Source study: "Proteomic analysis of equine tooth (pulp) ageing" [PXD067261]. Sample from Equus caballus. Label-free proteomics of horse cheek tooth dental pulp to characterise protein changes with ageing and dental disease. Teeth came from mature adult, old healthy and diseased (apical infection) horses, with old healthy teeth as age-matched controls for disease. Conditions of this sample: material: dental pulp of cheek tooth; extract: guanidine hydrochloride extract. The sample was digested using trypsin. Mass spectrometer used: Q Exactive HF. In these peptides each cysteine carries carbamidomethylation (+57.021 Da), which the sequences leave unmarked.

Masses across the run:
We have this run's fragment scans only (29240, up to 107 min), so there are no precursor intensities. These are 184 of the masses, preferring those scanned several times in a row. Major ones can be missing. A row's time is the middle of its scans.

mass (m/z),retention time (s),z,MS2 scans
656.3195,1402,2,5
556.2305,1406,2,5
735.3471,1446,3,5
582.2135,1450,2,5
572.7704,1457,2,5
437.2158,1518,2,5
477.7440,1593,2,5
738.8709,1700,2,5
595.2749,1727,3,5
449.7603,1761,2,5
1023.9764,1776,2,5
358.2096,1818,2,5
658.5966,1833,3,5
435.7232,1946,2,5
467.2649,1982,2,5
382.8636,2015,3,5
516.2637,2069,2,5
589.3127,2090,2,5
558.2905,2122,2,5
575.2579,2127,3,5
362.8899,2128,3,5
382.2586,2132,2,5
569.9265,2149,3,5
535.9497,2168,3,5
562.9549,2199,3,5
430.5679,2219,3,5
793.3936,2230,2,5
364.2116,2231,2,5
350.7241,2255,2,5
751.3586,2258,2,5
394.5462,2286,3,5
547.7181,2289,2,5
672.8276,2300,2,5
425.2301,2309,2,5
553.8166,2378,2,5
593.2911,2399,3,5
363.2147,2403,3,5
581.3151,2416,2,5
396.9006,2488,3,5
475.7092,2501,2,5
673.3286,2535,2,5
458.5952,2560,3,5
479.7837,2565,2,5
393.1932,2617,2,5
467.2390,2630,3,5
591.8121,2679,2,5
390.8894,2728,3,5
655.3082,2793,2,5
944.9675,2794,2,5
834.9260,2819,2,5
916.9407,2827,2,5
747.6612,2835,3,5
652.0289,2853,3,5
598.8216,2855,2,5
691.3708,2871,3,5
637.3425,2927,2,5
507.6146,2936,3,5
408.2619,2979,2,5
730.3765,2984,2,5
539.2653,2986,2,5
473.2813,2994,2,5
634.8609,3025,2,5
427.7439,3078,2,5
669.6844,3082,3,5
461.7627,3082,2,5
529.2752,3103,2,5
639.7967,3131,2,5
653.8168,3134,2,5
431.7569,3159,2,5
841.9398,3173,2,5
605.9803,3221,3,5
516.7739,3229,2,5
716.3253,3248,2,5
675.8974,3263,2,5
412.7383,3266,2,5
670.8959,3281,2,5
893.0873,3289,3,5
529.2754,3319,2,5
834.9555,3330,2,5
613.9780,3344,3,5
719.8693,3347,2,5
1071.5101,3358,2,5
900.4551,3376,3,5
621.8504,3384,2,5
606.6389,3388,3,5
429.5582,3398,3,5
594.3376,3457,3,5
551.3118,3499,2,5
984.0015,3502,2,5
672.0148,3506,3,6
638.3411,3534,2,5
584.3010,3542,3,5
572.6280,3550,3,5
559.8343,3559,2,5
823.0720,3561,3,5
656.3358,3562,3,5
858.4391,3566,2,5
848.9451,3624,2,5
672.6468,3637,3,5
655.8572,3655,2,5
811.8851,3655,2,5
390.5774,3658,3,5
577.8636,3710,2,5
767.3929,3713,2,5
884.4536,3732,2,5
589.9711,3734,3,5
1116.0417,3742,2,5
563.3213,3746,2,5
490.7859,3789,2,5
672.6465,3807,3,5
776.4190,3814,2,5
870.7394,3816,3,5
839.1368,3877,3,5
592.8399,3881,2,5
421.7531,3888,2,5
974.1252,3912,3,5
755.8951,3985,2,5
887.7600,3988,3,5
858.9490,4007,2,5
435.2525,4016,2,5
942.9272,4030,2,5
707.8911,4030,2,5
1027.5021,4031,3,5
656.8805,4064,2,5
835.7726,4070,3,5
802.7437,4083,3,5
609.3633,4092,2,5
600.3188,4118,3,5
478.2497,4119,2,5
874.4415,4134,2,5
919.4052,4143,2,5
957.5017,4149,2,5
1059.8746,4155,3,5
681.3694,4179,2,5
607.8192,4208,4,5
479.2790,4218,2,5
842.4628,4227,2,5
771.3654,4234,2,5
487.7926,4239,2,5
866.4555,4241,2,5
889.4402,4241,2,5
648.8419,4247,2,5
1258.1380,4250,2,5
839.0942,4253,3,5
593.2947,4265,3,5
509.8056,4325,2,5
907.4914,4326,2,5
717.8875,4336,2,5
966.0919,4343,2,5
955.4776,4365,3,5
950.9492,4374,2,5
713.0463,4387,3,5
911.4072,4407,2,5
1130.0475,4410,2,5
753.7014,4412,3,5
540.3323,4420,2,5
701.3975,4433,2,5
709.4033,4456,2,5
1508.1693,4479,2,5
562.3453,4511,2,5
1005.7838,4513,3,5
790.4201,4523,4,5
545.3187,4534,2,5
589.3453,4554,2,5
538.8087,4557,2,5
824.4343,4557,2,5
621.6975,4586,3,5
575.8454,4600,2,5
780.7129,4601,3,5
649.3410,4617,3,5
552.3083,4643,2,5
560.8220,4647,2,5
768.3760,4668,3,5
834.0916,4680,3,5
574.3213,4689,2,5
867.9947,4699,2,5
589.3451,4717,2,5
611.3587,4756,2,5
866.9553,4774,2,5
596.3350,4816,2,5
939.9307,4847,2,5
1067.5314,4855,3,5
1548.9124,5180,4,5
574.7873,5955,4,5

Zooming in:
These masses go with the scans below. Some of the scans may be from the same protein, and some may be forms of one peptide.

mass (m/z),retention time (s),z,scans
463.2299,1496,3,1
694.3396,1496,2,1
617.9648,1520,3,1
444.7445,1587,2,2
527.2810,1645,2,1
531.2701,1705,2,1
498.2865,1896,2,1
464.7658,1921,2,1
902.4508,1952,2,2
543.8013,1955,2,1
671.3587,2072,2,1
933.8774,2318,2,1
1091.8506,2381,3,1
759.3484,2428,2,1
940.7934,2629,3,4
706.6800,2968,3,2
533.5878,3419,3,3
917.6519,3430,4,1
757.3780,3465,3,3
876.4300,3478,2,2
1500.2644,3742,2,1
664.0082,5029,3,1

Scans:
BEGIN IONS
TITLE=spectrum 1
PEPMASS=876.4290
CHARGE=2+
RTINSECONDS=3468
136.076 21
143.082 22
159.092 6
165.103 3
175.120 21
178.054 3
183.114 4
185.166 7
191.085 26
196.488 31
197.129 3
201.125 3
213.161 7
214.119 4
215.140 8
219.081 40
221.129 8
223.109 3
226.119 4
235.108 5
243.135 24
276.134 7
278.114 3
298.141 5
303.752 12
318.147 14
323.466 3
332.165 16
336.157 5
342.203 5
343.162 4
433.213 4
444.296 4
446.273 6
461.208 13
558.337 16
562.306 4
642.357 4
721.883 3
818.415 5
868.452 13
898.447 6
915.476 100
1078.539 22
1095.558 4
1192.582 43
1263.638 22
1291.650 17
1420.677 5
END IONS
Top hit: SMLEVNYPMENGIVR (high, 99%)
Assignments: 136.076 imm(Y); 175.120 y1; 185.166 internal IV-CO; 191.085 a2; 213.161 internal IV; 214.119 internal VN; 215.140 internal LE-CO; 219.081 b2; 243.135 internal LE; 278.114 internal NY; 332.165 b3; 342.203 internal LEV; 343.162 internal EVN; 433.213 a4; 444.296 y4; 461.208 b4; 558.337 y5; 818.415 y7; 898.447 y8-NH3; 915.476 y8; 1078.539 y9; 1192.582 y10; 1291.650 y11

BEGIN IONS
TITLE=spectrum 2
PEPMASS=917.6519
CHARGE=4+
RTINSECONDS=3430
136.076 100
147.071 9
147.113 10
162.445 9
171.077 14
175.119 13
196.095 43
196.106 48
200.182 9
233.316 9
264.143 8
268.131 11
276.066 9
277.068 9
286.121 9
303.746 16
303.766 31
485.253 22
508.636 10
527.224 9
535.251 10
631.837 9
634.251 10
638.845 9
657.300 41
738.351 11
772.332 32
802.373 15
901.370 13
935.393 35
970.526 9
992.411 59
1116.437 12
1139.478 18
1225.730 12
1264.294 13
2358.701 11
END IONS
Top hit: GSQGSQGP(+15.99)AGP(+15.99)P(+15.99)GPP(+15.99)GPPGPPGPSGGGYDFGYDGDFYR (very low, 5%); GSQGSQGPAGP(+15.99)PGP(+15.99)P(+15.99)GPP(+15.99)GPPGPSGGGYDFGYDGDFYR (very low, 5%); GSQGSQGPAGP(+15.99)PGP(+15.99)P(+15.99)GPPGPP(+15.99)GPSGGGYDFGYDGDFYR (very low, 5%); GSQGSQGP(+15.99)AGPPGP(+15.99)P(+15.99)GPP(+15.99)GPPGPSGGGYDFGYDGDFYR (very low, 5%); other (medium, 80%)
These differ only in where the modification sits.
Assignments for the first candidate: 136.076 imm(Y); 171.077 internal GP(+15.99); 175.119 y1; 268.131 internal P(+15.99)GP; 485.253 y3; 527.224 b6-H2O; 535.251 internal P(+15.99)GPP(+15.99)GP; 657.300 y5; 772.332 y6; 935.393 y7; 992.411 y8; 1139.478 y9

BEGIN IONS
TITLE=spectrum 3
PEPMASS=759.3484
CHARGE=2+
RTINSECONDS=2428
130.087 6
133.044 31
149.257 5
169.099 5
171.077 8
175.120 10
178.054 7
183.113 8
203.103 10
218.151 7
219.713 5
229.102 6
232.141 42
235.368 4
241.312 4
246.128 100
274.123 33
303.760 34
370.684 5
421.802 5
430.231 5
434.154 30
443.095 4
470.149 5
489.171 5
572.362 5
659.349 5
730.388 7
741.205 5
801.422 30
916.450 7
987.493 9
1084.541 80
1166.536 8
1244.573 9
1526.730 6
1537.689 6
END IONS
Top hit: CLCPADAALQADGR (high, 99%)
Assignments: 133.044 a1; 169.099 internal PA; 175.120 y1; 232.141 y2; 246.128 a2; 274.123 b2; 434.154 b3; 659.349 y6; 730.388 y7; 801.422 y8; 916.450 y9; 987.493 y10; 1084.541 y11; 1244.573 y12

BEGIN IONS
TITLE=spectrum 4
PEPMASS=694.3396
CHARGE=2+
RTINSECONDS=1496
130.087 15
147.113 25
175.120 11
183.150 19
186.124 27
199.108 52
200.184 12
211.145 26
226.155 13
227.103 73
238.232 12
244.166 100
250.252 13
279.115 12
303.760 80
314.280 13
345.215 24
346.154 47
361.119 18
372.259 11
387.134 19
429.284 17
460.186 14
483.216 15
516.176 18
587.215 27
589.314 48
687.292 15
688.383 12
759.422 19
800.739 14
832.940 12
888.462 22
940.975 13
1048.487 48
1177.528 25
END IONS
Top hit: LPECEAVCGKPK (high, 99%)
Assignments: 130.087 y1-NH3; 147.113 y1; 183.150 a2; 186.124 internal GK; 199.108 internal PE-CO; 211.145 b2; 226.155 y2-H2O; 227.103 internal PE; 244.166 y2; 346.154 internal CGK; 361.119 internal CEA; 372.259 y3; 387.134 internal PEC; 429.284 y4; 460.186 internal CEAV; 516.176 internal PECE; 587.215 internal PECEA; 589.314 y5; 688.383 y6; 759.422 y7; 888.462 y8; 1048.487 y9; 1177.528 y10

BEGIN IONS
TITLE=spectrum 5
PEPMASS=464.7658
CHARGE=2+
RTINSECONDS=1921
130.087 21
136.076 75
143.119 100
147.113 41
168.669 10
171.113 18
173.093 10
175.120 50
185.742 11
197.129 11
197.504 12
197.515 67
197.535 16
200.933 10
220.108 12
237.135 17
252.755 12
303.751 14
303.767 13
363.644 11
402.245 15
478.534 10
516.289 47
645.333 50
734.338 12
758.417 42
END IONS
Top hit: AVLQDINR (fairly high, 95%)
Assignments: 143.119 a2; 171.113 b2; 175.120 y1; 402.245 y3; 645.333 y5; 758.417 y6

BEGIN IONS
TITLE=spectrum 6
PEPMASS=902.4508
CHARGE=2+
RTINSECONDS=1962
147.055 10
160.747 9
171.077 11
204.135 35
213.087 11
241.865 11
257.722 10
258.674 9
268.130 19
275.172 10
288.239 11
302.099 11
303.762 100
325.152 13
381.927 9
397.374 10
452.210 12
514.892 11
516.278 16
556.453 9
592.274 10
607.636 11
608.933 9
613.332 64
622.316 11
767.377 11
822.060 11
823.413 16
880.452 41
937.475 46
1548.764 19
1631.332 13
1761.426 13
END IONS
Top hit: TGPP(+15.99)GPSGISGPP(+15.99)GPP(+15.99)GAAGK (very low, 35%); other (medium, 65%)
Assignments: 171.077 internal P(+15.99)G; 204.135 y2; 268.130 internal GPP(+15.99); 275.172 y3; 325.152 internal GPP(+15.99)G; 516.278 y6; 592.274 b7-H2O; 613.332 y7; 823.413 y19 2+; 880.452 y10; 937.475 y11; 1548.764 y18

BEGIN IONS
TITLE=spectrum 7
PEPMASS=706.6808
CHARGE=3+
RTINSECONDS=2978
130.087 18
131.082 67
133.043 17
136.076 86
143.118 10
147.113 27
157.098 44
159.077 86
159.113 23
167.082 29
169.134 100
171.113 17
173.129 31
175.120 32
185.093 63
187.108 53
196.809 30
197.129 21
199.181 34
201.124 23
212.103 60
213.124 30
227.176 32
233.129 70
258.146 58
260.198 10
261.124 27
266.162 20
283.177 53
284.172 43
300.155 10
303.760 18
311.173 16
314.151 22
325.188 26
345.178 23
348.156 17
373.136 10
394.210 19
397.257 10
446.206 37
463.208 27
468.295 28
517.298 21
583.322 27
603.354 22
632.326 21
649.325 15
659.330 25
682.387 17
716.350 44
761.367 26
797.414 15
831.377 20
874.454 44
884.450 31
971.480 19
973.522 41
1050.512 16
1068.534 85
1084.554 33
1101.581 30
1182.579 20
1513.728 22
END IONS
Top hit: SAVSPYPSFNPSSDVDALHK (high, 99%)
Assignments: 130.087 y1-NH3; 131.082 a2; 136.076 imm(Y); 147.113 y1; 159.077 b2; 258.146 b3; 266.162 y2-H2O; 284.172 y2; 300.155 internal DAL; 345.178 b4; 348.156 internal SPY; 397.257 y3; 446.206 internal PSFN; 468.295 y4; 583.322 y5; 682.387 y6; 797.414 y7; 884.450 y8; 971.480 y9; 1068.534 y10; 1182.579 y11; 1513.728 y14

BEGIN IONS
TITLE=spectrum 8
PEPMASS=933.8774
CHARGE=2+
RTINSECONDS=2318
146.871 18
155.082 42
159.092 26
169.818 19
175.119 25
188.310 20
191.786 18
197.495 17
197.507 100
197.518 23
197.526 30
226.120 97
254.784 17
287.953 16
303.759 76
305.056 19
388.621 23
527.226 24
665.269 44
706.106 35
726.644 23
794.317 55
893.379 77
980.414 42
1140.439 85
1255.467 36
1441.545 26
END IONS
Top hit: EAPGAWDCSVESGGCER (high, 99%)
Assignments: 155.082 internal PG; 159.092 imm(W); 175.119 y1; 226.120 internal APG; 527.226 internal PGAWD; 665.269 y6; 794.317 y7; 893.379 y8; 980.414 y9; 1140.439 y10; 1255.467 y11; 1441.545 y12

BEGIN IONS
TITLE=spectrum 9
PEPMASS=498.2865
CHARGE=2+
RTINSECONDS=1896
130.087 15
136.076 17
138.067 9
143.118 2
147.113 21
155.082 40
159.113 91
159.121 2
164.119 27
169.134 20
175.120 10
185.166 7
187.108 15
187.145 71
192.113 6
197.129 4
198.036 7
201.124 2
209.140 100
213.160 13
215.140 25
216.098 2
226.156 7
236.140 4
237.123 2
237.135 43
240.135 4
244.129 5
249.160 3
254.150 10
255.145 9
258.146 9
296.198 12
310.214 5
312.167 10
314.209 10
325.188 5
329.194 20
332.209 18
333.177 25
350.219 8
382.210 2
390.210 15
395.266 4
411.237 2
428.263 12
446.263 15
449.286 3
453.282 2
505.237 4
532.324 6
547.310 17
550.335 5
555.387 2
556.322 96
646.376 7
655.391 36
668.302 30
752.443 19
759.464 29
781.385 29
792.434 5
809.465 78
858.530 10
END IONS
Top hit: SVGPVGAVGPR (high, 99%)
Assignments: 159.113 a2; 175.120 y1; 187.108 b2; 244.129 b3; 254.150 internal VGP; 255.145 y2-NH3; 312.167 y3-NH3; 325.188 internal PVGA; 329.194 y3; 411.237 y4-NH3; 428.263 y4; 556.322 y6; 655.391 y7; 752.443 y8; 792.434 y9-NH3; 809.465 y9

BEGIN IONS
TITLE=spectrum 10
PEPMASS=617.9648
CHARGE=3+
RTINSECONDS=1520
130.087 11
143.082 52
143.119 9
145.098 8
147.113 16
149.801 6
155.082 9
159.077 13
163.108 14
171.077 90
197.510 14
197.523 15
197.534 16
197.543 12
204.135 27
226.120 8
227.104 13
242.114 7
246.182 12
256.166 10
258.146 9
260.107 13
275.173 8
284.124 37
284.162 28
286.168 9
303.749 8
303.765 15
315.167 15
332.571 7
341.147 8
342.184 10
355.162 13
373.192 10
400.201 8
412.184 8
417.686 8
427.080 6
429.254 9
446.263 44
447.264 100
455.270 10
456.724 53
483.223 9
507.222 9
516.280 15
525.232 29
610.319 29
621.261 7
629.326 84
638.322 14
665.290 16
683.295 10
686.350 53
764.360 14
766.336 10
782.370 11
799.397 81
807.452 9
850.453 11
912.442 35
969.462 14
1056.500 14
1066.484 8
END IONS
Top hit: TGP(+15.99)P(+15.99)GPSGISGP(+15.99)P(+15.99)GP(+15.99)P(+15.99)GAAGK (very low, 35%); TGPP(+15.99)GP(+15.99)SGISGP(+15.99)P(+15.99)GP(+15.99)P(+15.99)GAAGK (very low, 35%); other (very low, 30%)
These differ only in where the modification sits.
Assignments for the first candidate: 130.087 y1-NH3; 147.113 y1; 159.077 b2; 204.135 y2; 242.114 internal GPS; 258.146 y3-NH3; 275.173 y3; 284.124 internal GP(+15.99)P(+15.99); 315.167 y7 2+; 341.147 internal GP(+15.99)P(+15.99)G; 355.162 internal P(+15.99)GPS; 400.201 y9 2+; 412.184 internal P(+15.99)GPSG; 456.724 y10 2+; 483.223 internal P(+15.99)P(+15.99)GAAG; 516.280 y6; 525.232 internal P(+15.99)P(+15.99)GPSG; 629.326 y7; 665.290 b8-H2O; 683.295 b8; 686.350 y8; 782.370 y9-NH3; 799.397 y9; 912.442 y10; 969.462 y11; 1056.500 y12

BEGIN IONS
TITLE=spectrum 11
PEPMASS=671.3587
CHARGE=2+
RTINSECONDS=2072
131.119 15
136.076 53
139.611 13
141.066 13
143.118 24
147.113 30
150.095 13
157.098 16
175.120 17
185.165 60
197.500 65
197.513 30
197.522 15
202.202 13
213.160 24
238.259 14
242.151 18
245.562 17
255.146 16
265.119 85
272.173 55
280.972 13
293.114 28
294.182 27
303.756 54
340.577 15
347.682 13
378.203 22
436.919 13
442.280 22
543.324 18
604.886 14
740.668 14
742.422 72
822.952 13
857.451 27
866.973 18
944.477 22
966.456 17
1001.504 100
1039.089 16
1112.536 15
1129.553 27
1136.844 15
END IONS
Top hit: VLQGSDAGATGLPR (fairly high, 90%)
Assignments: 175.120 y1; 185.165 a2; 213.160 b2; 255.146 y2-NH3; 272.173 y2; 442.280 y4; 543.324 y5; 742.422 y8; 857.451 y9; 944.477 y10; 1001.504 y11; 1112.536 y12-NH3; 1129.553 y12

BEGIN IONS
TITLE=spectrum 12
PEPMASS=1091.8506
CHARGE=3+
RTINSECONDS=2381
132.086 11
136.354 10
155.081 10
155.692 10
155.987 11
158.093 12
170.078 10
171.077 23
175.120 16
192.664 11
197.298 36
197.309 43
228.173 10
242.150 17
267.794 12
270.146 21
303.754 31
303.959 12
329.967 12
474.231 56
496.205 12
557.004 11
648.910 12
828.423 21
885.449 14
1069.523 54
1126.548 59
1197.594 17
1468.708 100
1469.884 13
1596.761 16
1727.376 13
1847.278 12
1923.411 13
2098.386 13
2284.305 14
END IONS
Top hit: GP(+15.99)SGP(+15.99)P(+15.99)GPDGNKGEP(+15.99)GVLGAP(+15.99)GTAGPSGPSGLP(+15.99)GER (very low, 15%); GP(+15.99)SGPP(+15.99)GP(+15.99)DGNKGEP(+15.99)GVLGAP(+15.99)GTAGPSGPSGLP(+15.99)GER (very low, 15%); GPSGP(+15.99)P(+15.99)GP(+15.99)DGNKGEP(+15.99)GVLGAP(+15.99)GTAGPSGPSGLP(+15.99)GER (very low, 10%); other (low, 60%)
These differ only in where the modification sits.
Assignments for the first candidate: 155.081 internal GP; 158.093 y1-NH3; 171.077 b2; 175.120 y1; 242.150 internal LGA; 270.146 internal P(+15.99)GV; 474.231 y4; 496.205 internal P(+15.99)P(+15.99)GPD; 828.423 y8; 885.449 y9; 1069.523 y11; 1126.548 y12; 1197.594 y13; 1468.708 y16; 1596.761 y18

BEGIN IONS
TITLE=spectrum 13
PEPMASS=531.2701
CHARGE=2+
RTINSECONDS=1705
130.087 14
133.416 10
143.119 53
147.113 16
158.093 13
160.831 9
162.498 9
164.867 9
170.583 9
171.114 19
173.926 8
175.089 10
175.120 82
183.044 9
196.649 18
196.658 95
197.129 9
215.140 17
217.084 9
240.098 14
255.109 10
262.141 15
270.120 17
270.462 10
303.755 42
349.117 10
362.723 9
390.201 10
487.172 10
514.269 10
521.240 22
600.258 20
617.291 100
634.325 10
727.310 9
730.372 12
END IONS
Top hit: AVQEIMQDK (high, 99%)
Assignments: 130.087 y1-NH3; 143.119 a2; 147.113 y1; 171.114 b2; 262.141 y2; 390.201 y3; 521.240 y4; 634.325 y5

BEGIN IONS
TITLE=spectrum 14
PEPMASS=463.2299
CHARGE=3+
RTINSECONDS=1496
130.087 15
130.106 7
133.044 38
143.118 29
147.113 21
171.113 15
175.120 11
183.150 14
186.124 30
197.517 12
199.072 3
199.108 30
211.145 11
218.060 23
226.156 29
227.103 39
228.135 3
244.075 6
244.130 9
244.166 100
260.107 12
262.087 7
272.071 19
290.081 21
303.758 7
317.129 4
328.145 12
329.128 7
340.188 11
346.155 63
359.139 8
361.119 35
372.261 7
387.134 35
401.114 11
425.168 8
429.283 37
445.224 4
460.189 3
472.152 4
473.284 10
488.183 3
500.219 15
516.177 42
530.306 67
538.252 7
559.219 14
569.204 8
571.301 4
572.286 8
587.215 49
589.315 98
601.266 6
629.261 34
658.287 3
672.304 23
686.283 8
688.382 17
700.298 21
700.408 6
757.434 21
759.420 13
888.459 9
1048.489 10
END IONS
The same neutral mass as scan 4, in a different charge state and at about the same time. Recurring here: that scan's y2, y3, y4, y5, y6, y7, y8 and y9.
Top hit: LPECEAVCGKPK (high, 99%)
Assignments: 130.087 y1-NH3; 133.044 imm(C(cam)); 147.113 y1; 183.150 a2; 211.145 b2; 226.156 y2-H2O; 244.166 y2; 317.129 internal VCG; 340.188 b3; 346.155 internal CGK; 361.119 internal CEA; 372.261 y3; 387.134 internal PEC; 429.283 y4; 445.224 internal VCGK; 460.189 internal CEAV; 500.219 b4; 516.177 internal PECE; 572.286 y5-NH3; 587.215 internal PECEA; 589.315 y5; 601.266 a5; 629.261 b5; 672.304 a6; 686.283 internal PECEAV; 688.382 y6; 700.298 b6; 759.420 y7; 888.459 y8; 1048.489 y9

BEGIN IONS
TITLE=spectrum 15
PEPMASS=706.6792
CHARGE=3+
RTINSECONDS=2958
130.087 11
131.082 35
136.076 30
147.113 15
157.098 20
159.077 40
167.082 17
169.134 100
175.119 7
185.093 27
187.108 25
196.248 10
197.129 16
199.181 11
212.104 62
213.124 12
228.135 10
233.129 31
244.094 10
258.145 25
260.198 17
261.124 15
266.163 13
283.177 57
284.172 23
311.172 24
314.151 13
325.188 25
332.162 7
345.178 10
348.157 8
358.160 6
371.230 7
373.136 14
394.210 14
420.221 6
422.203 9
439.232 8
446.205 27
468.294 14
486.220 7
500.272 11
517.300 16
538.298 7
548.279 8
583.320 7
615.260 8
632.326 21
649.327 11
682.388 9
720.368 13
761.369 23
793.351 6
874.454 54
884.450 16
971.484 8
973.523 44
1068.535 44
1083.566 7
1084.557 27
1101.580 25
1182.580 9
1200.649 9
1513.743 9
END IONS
The same precursor as scan 7 and at about the same time. Shared peaks include scan 7's y4, y5, y6, y8, y9, y10, y11 and y14.
Top hit: SAVSPYPSFNPSSDVDALHK (high, 99%)
Assignments: 130.087 y1-NH3; 131.082 a2; 136.076 imm(Y); 147.113 y1; 159.077 b2; 258.145 b3; 266.163 y2-H2O; 284.172 y2; 314.151 internal PSF-H2O; 332.162 internal PSF; 345.178 b4; 348.157 internal SPY; 446.205 internal PSFN; 468.294 y4; 486.220 internal PSSDV; 583.320 y5; 682.388 y6; 884.450 y8; 971.484 y9; 1068.535 y10; 1182.580 y11; 1513.743 y14

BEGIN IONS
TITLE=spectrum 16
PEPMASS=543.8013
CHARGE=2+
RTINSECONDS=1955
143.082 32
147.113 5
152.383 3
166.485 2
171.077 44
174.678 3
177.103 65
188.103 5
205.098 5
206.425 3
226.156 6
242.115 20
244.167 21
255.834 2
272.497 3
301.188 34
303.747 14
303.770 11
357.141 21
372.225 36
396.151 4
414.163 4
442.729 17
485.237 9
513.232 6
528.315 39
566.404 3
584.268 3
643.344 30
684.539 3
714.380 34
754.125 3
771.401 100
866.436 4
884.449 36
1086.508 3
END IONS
Top hit: no confident match

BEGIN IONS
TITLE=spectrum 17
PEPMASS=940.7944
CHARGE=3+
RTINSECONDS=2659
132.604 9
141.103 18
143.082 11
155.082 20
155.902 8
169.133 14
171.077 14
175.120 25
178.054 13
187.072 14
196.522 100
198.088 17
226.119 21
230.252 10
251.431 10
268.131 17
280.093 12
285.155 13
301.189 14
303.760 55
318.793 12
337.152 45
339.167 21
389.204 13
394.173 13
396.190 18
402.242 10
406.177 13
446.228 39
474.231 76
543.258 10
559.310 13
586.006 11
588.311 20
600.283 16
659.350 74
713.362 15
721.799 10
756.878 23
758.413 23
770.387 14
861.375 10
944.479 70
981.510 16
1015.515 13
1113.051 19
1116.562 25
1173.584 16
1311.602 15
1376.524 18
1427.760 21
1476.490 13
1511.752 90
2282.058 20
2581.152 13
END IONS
Top hit: GEQGPAGPP(+15.99)GFQGLP(+15.99)GPAGTAGEVGKP(+15.99)GER (very low, 35%); other (medium, 65%)
Assignments: 175.120 y1; 187.072 b2; 226.119 internal GPA; 268.131 internal GPP(+15.99); 339.167 internal AGPP(+15.99); 396.190 internal P(+15.99)GPAG; 474.231 y4; 543.258 internal PP(+15.99)GFQ; 659.350 y6; 758.413 y7; 944.479 y9; 1015.515 y10; 1116.562 y11; 1173.584 y12; 1511.752 y16

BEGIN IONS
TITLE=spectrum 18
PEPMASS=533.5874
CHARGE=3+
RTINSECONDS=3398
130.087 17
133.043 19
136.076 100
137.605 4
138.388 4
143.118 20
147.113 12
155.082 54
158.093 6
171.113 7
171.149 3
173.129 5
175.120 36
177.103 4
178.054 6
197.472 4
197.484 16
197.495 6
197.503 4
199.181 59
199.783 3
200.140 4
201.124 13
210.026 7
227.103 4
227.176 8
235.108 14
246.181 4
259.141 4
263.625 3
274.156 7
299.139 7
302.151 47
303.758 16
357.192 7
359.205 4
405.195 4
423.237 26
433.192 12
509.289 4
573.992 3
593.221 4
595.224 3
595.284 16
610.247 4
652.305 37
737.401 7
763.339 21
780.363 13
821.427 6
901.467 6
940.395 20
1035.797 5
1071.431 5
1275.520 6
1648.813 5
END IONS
Top hit: IIPGFMCQGGDFTR (high, 99%)
Assignments: 133.043 imm(C(cam)); 158.093 y1-NH3; 175.120 y1; 199.181 a2; 227.176 b2; 259.141 y2-NH3; 302.151 internal PGF; 423.237 y3; 433.192 internal PGFM; 593.221 internal PGFMC; 595.284 y5; 652.305 y6; 763.339 y7-NH3; 780.363 y7; 940.395 y8; 1071.431 y9; 1275.520 y11

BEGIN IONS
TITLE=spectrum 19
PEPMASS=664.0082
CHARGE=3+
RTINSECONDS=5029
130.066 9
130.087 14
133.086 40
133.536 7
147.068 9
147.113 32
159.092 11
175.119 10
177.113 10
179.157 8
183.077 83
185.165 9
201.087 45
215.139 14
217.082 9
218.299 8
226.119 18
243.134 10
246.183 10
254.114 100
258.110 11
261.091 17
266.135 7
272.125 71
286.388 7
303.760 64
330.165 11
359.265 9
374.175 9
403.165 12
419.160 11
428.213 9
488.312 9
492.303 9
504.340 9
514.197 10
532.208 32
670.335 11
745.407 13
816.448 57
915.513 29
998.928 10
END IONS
Top hit: (+42.01)-ASAMELTSEIVAQEELVK (high, 99%)
Assignments: 130.087 y1-NH3; 147.113 y1; 183.077 b2-H2O; 201.087 b2; 215.139 internal LT; 217.082 internal SE; 243.134 internal EL; 246.183 y2; 254.114 b3-H2O; 258.110 internal QE; 261.091 internal ME; 272.125 b3; 330.165 internal SEI; 359.265 y3; 374.175 internal MEL; 403.165 b4; 419.160 internal SAME; 428.213 internal VAQE; 488.312 y4; 514.197 b5-H2O; 532.208 b5; 745.407 y6; 816.448 y7; 915.513 y8

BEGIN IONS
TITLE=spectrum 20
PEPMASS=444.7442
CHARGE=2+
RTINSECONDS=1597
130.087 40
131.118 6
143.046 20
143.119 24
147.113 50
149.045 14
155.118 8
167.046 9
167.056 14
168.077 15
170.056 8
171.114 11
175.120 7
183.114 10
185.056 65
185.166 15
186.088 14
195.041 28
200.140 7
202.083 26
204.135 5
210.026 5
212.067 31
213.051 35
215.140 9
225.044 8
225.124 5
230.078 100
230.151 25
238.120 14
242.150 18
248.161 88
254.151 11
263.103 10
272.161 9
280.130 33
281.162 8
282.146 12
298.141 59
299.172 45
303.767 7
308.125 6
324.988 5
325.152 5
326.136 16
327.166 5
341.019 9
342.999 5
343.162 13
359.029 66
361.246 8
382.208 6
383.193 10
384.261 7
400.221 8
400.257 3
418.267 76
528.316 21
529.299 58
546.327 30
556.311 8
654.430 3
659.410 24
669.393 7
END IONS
Top hit: DNIQGITK (fairly high, 90%)
Assignments: 130.087 y1-NH3; 143.119 internal GI-CO; 147.113 y1; 171.114 internal GI; 186.088 internal QG; 202.083 a2; 212.067 b2-H2O; 213.051 b2-NH3; 215.140 internal IT; 230.078 b2; 230.151 y2-H2O; 242.150 internal IQ; 248.161 y2; 254.151 internal GIT-H2O; 272.161 internal GIT; 299.172 internal IQG; 325.152 b3-H2O; 326.136 b3-NH3; 343.162 b3; 361.246 y3; 400.221 internal QGIT; 400.257 y4-H2O; 418.267 y4; 528.316 y5-H2O; 529.299 y5-NH3; 546.327 y5; 659.410 y6

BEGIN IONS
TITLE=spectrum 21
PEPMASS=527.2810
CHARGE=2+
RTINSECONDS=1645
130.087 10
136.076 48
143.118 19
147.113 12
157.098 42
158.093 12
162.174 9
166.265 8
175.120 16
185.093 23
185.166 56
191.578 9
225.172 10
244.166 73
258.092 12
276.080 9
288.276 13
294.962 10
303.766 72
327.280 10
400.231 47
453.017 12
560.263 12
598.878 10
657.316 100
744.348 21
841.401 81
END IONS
Top hit: LVPSPCPQR (high, 99%)
Assignments: 157.098 internal PS-CO; 158.093 y1-NH3; 175.120 y1; 185.093 internal PS; 185.166 a2; 258.092 internal PC; 400.231 y3; 560.263 y4; 657.316 y5; 744.348 y6; 841.401 y7

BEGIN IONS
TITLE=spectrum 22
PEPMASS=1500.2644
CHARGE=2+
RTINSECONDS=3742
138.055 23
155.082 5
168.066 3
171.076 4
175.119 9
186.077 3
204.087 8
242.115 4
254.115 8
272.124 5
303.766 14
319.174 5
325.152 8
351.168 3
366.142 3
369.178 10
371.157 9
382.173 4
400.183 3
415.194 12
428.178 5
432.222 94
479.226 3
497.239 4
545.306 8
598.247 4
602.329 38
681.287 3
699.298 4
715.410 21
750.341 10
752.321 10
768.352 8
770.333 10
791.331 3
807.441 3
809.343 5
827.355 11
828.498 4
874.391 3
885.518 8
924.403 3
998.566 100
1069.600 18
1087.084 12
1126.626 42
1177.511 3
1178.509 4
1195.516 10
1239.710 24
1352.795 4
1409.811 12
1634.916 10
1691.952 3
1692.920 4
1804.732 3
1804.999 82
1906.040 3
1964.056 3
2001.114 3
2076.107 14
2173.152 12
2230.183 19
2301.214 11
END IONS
Top hit: GPSGEP(+15.99)GTAGPP(+15.99)GTP(+15.99)GPQGLLGAP(+15.99)GILGLP(+15.99)GSR (medium, 70%); other (very low, 30%)
Assignments: 155.082 b2; 171.076 internal P(+15.99)G; 175.119 y1; 242.115 b3; 254.115 internal P(+15.99)GT-H2O; 272.124 internal P(+15.99)GT; 319.174 y3; 325.152 internal GPP(+15.99)G; 369.178 internal PP(+15.99)GT; 371.157 internal PSGE; 400.183 a5; 415.194 y4-NH3; 428.178 b5; 432.222 y4; 497.239 internal P(+15.99)GTAGP; 545.306 y5; 598.247 b7; 602.329 y6; 681.287 b8-H2O; 699.298 b8; 715.410 y7; 752.321 b9-H2O; 770.333 b9; 809.343 b10-H2O; 827.355 b10; 828.498 y8; 885.518 y9; 924.403 b11; 998.566 y10; 1069.600 y11; 1087.084 y23 2+; 1126.626 y12; 1177.511 b14-H2O; 1178.509 b14-H2O isotope; 1195.516 b14; 1239.710 y13; 1352.795 y14; 1409.811 y15; 1634.916 y17; 1691.952 y18; 1804.999 y19; 1906.040 y20; 2076.107 y22; 2173.152 y23; 2230.183 y24; 2301.214 y25

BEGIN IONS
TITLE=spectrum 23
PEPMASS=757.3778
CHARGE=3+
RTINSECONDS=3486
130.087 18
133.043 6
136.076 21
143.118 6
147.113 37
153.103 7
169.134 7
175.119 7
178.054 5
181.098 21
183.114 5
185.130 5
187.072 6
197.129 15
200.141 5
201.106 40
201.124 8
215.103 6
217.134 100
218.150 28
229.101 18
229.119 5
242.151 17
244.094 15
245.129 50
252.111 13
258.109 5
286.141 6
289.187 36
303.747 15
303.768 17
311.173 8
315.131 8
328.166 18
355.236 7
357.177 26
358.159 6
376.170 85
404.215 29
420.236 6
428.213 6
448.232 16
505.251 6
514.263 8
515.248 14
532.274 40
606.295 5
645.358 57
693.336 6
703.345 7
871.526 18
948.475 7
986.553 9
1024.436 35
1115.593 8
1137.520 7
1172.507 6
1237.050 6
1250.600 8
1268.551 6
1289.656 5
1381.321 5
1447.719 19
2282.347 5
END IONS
Top hit: MPFPVNHGTSSEDLLLQDAAK (high, 99%)
Assignments: 130.087 y1-NH3; 147.113 y1; 169.134 internal PV-CO; 187.072 internal DA; 197.129 internal PV; 200.141 y2-H2O; 201.106 a2; 201.124 y2-NH3; 217.134 internal PF-CO; 218.150 y2; 229.101 b2; 229.119 internal DL; 242.151 internal LQ; 244.094 internal QD; 245.129 internal PF; 252.111 internal NH; 258.109 internal DAA; 289.187 y3; 311.173 internal PVN; 315.131 internal QDA; 355.236 internal LLQ; 357.177 internal LQD; 358.159 b3-H2O; 376.170 b3; 404.215 y4; 428.213 internal LQDA; 448.232 internal PVNH; 505.251 internal PVNHG; 514.263 y5-H2O; 515.248 y5-NH3; 532.274 y5; 645.358 y6; 871.526 y8; 986.553 y9; 1115.593 y10; 1137.520 b11-H2O; 1289.656 y12; 1447.719 y14

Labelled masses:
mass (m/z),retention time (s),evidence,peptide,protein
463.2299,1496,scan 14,LPECEAVCGKPK,Haptoglobin (F6XWM5)
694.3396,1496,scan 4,LPECEAVCGKPK,Haptoglobin (F6XWM5)
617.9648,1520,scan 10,TGP(+15.99)P(+15.99)GPSGISGP(+15.99)P(+15.99)GP(+15.99)P(+15.99)GAAGK (only a guess),"COL1A2, if the peptide is right"
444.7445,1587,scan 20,DNIQGITK,Histone H4 (A0A9L0RSJ9)
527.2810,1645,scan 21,LVPSPCPQR,THBD
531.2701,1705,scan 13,AVQEIMQDK,GART
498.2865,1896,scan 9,SVGPVGAVGPR,COL1A2
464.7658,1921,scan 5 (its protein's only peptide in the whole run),AVLQDINR,CHD6 (rests on one peptide)
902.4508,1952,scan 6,TGPP(+15.99)GPSGISGPP(+15.99)GPP(+15.99)GAAGK (only a guess),"COL1A2, if the peptide is right"
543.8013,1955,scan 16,unknown,-
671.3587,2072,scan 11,VLQGSDAGATGLPR,SYNPO2
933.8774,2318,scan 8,EAPGAWDCSVESGGCER,THBD
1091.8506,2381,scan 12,GP(+15.99)SGP(+15.99)P(+15.99)GPDGNKGEP(+15.99)GVLGAP(+15.99)GTAGPSGPSGLP(+15.99)GER (only a guess),"COL1A2, if the peptide is right"
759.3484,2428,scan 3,CLCPADAALQADGR,THBD
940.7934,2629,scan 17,GEQGPAGPP(+15.99)GFQGLP(+15.99)GPAGTAGEVGKP(+15.99)GER (only a guess),"COL1A2, if the peptide is right"
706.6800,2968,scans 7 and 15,SAVSPYPSFNPSSDVDALHK,ANXA1
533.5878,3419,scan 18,IIPGFMCQGGDFTR,PPIA
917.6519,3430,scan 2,GSQGSQGP(+15.99)AGP(+15.99)P(+15.99)GPP(+15.99)GPPGPPGPSGGGYDFGYDGDFYR (only a guess),"COL1A2, if the peptide is right"
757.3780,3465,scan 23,MPFPVNHGTSSEDLLLQDAAK,a variant or close relative of UCHL1
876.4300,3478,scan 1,SMLEVNYPMENGIVR,ACTR2
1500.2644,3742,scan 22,GPSGEP(+15.99)GTAGPP(+15.99)GTP(+15.99)GPQGLLGAP(+15.99)GILGLP(+15.99)GSR (uncertain),"COL1A2, if the peptide is right"
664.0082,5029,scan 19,(+42.01)-ASAMELTSEIVAQEELVK,WARS1

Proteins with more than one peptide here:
- Scans 3, 8 and 21: 3 peptides of Thrombomodulin (THBD, F6PNE7). These scans cover residues 236-252, 263-276 and 329-337 of its 574 residues.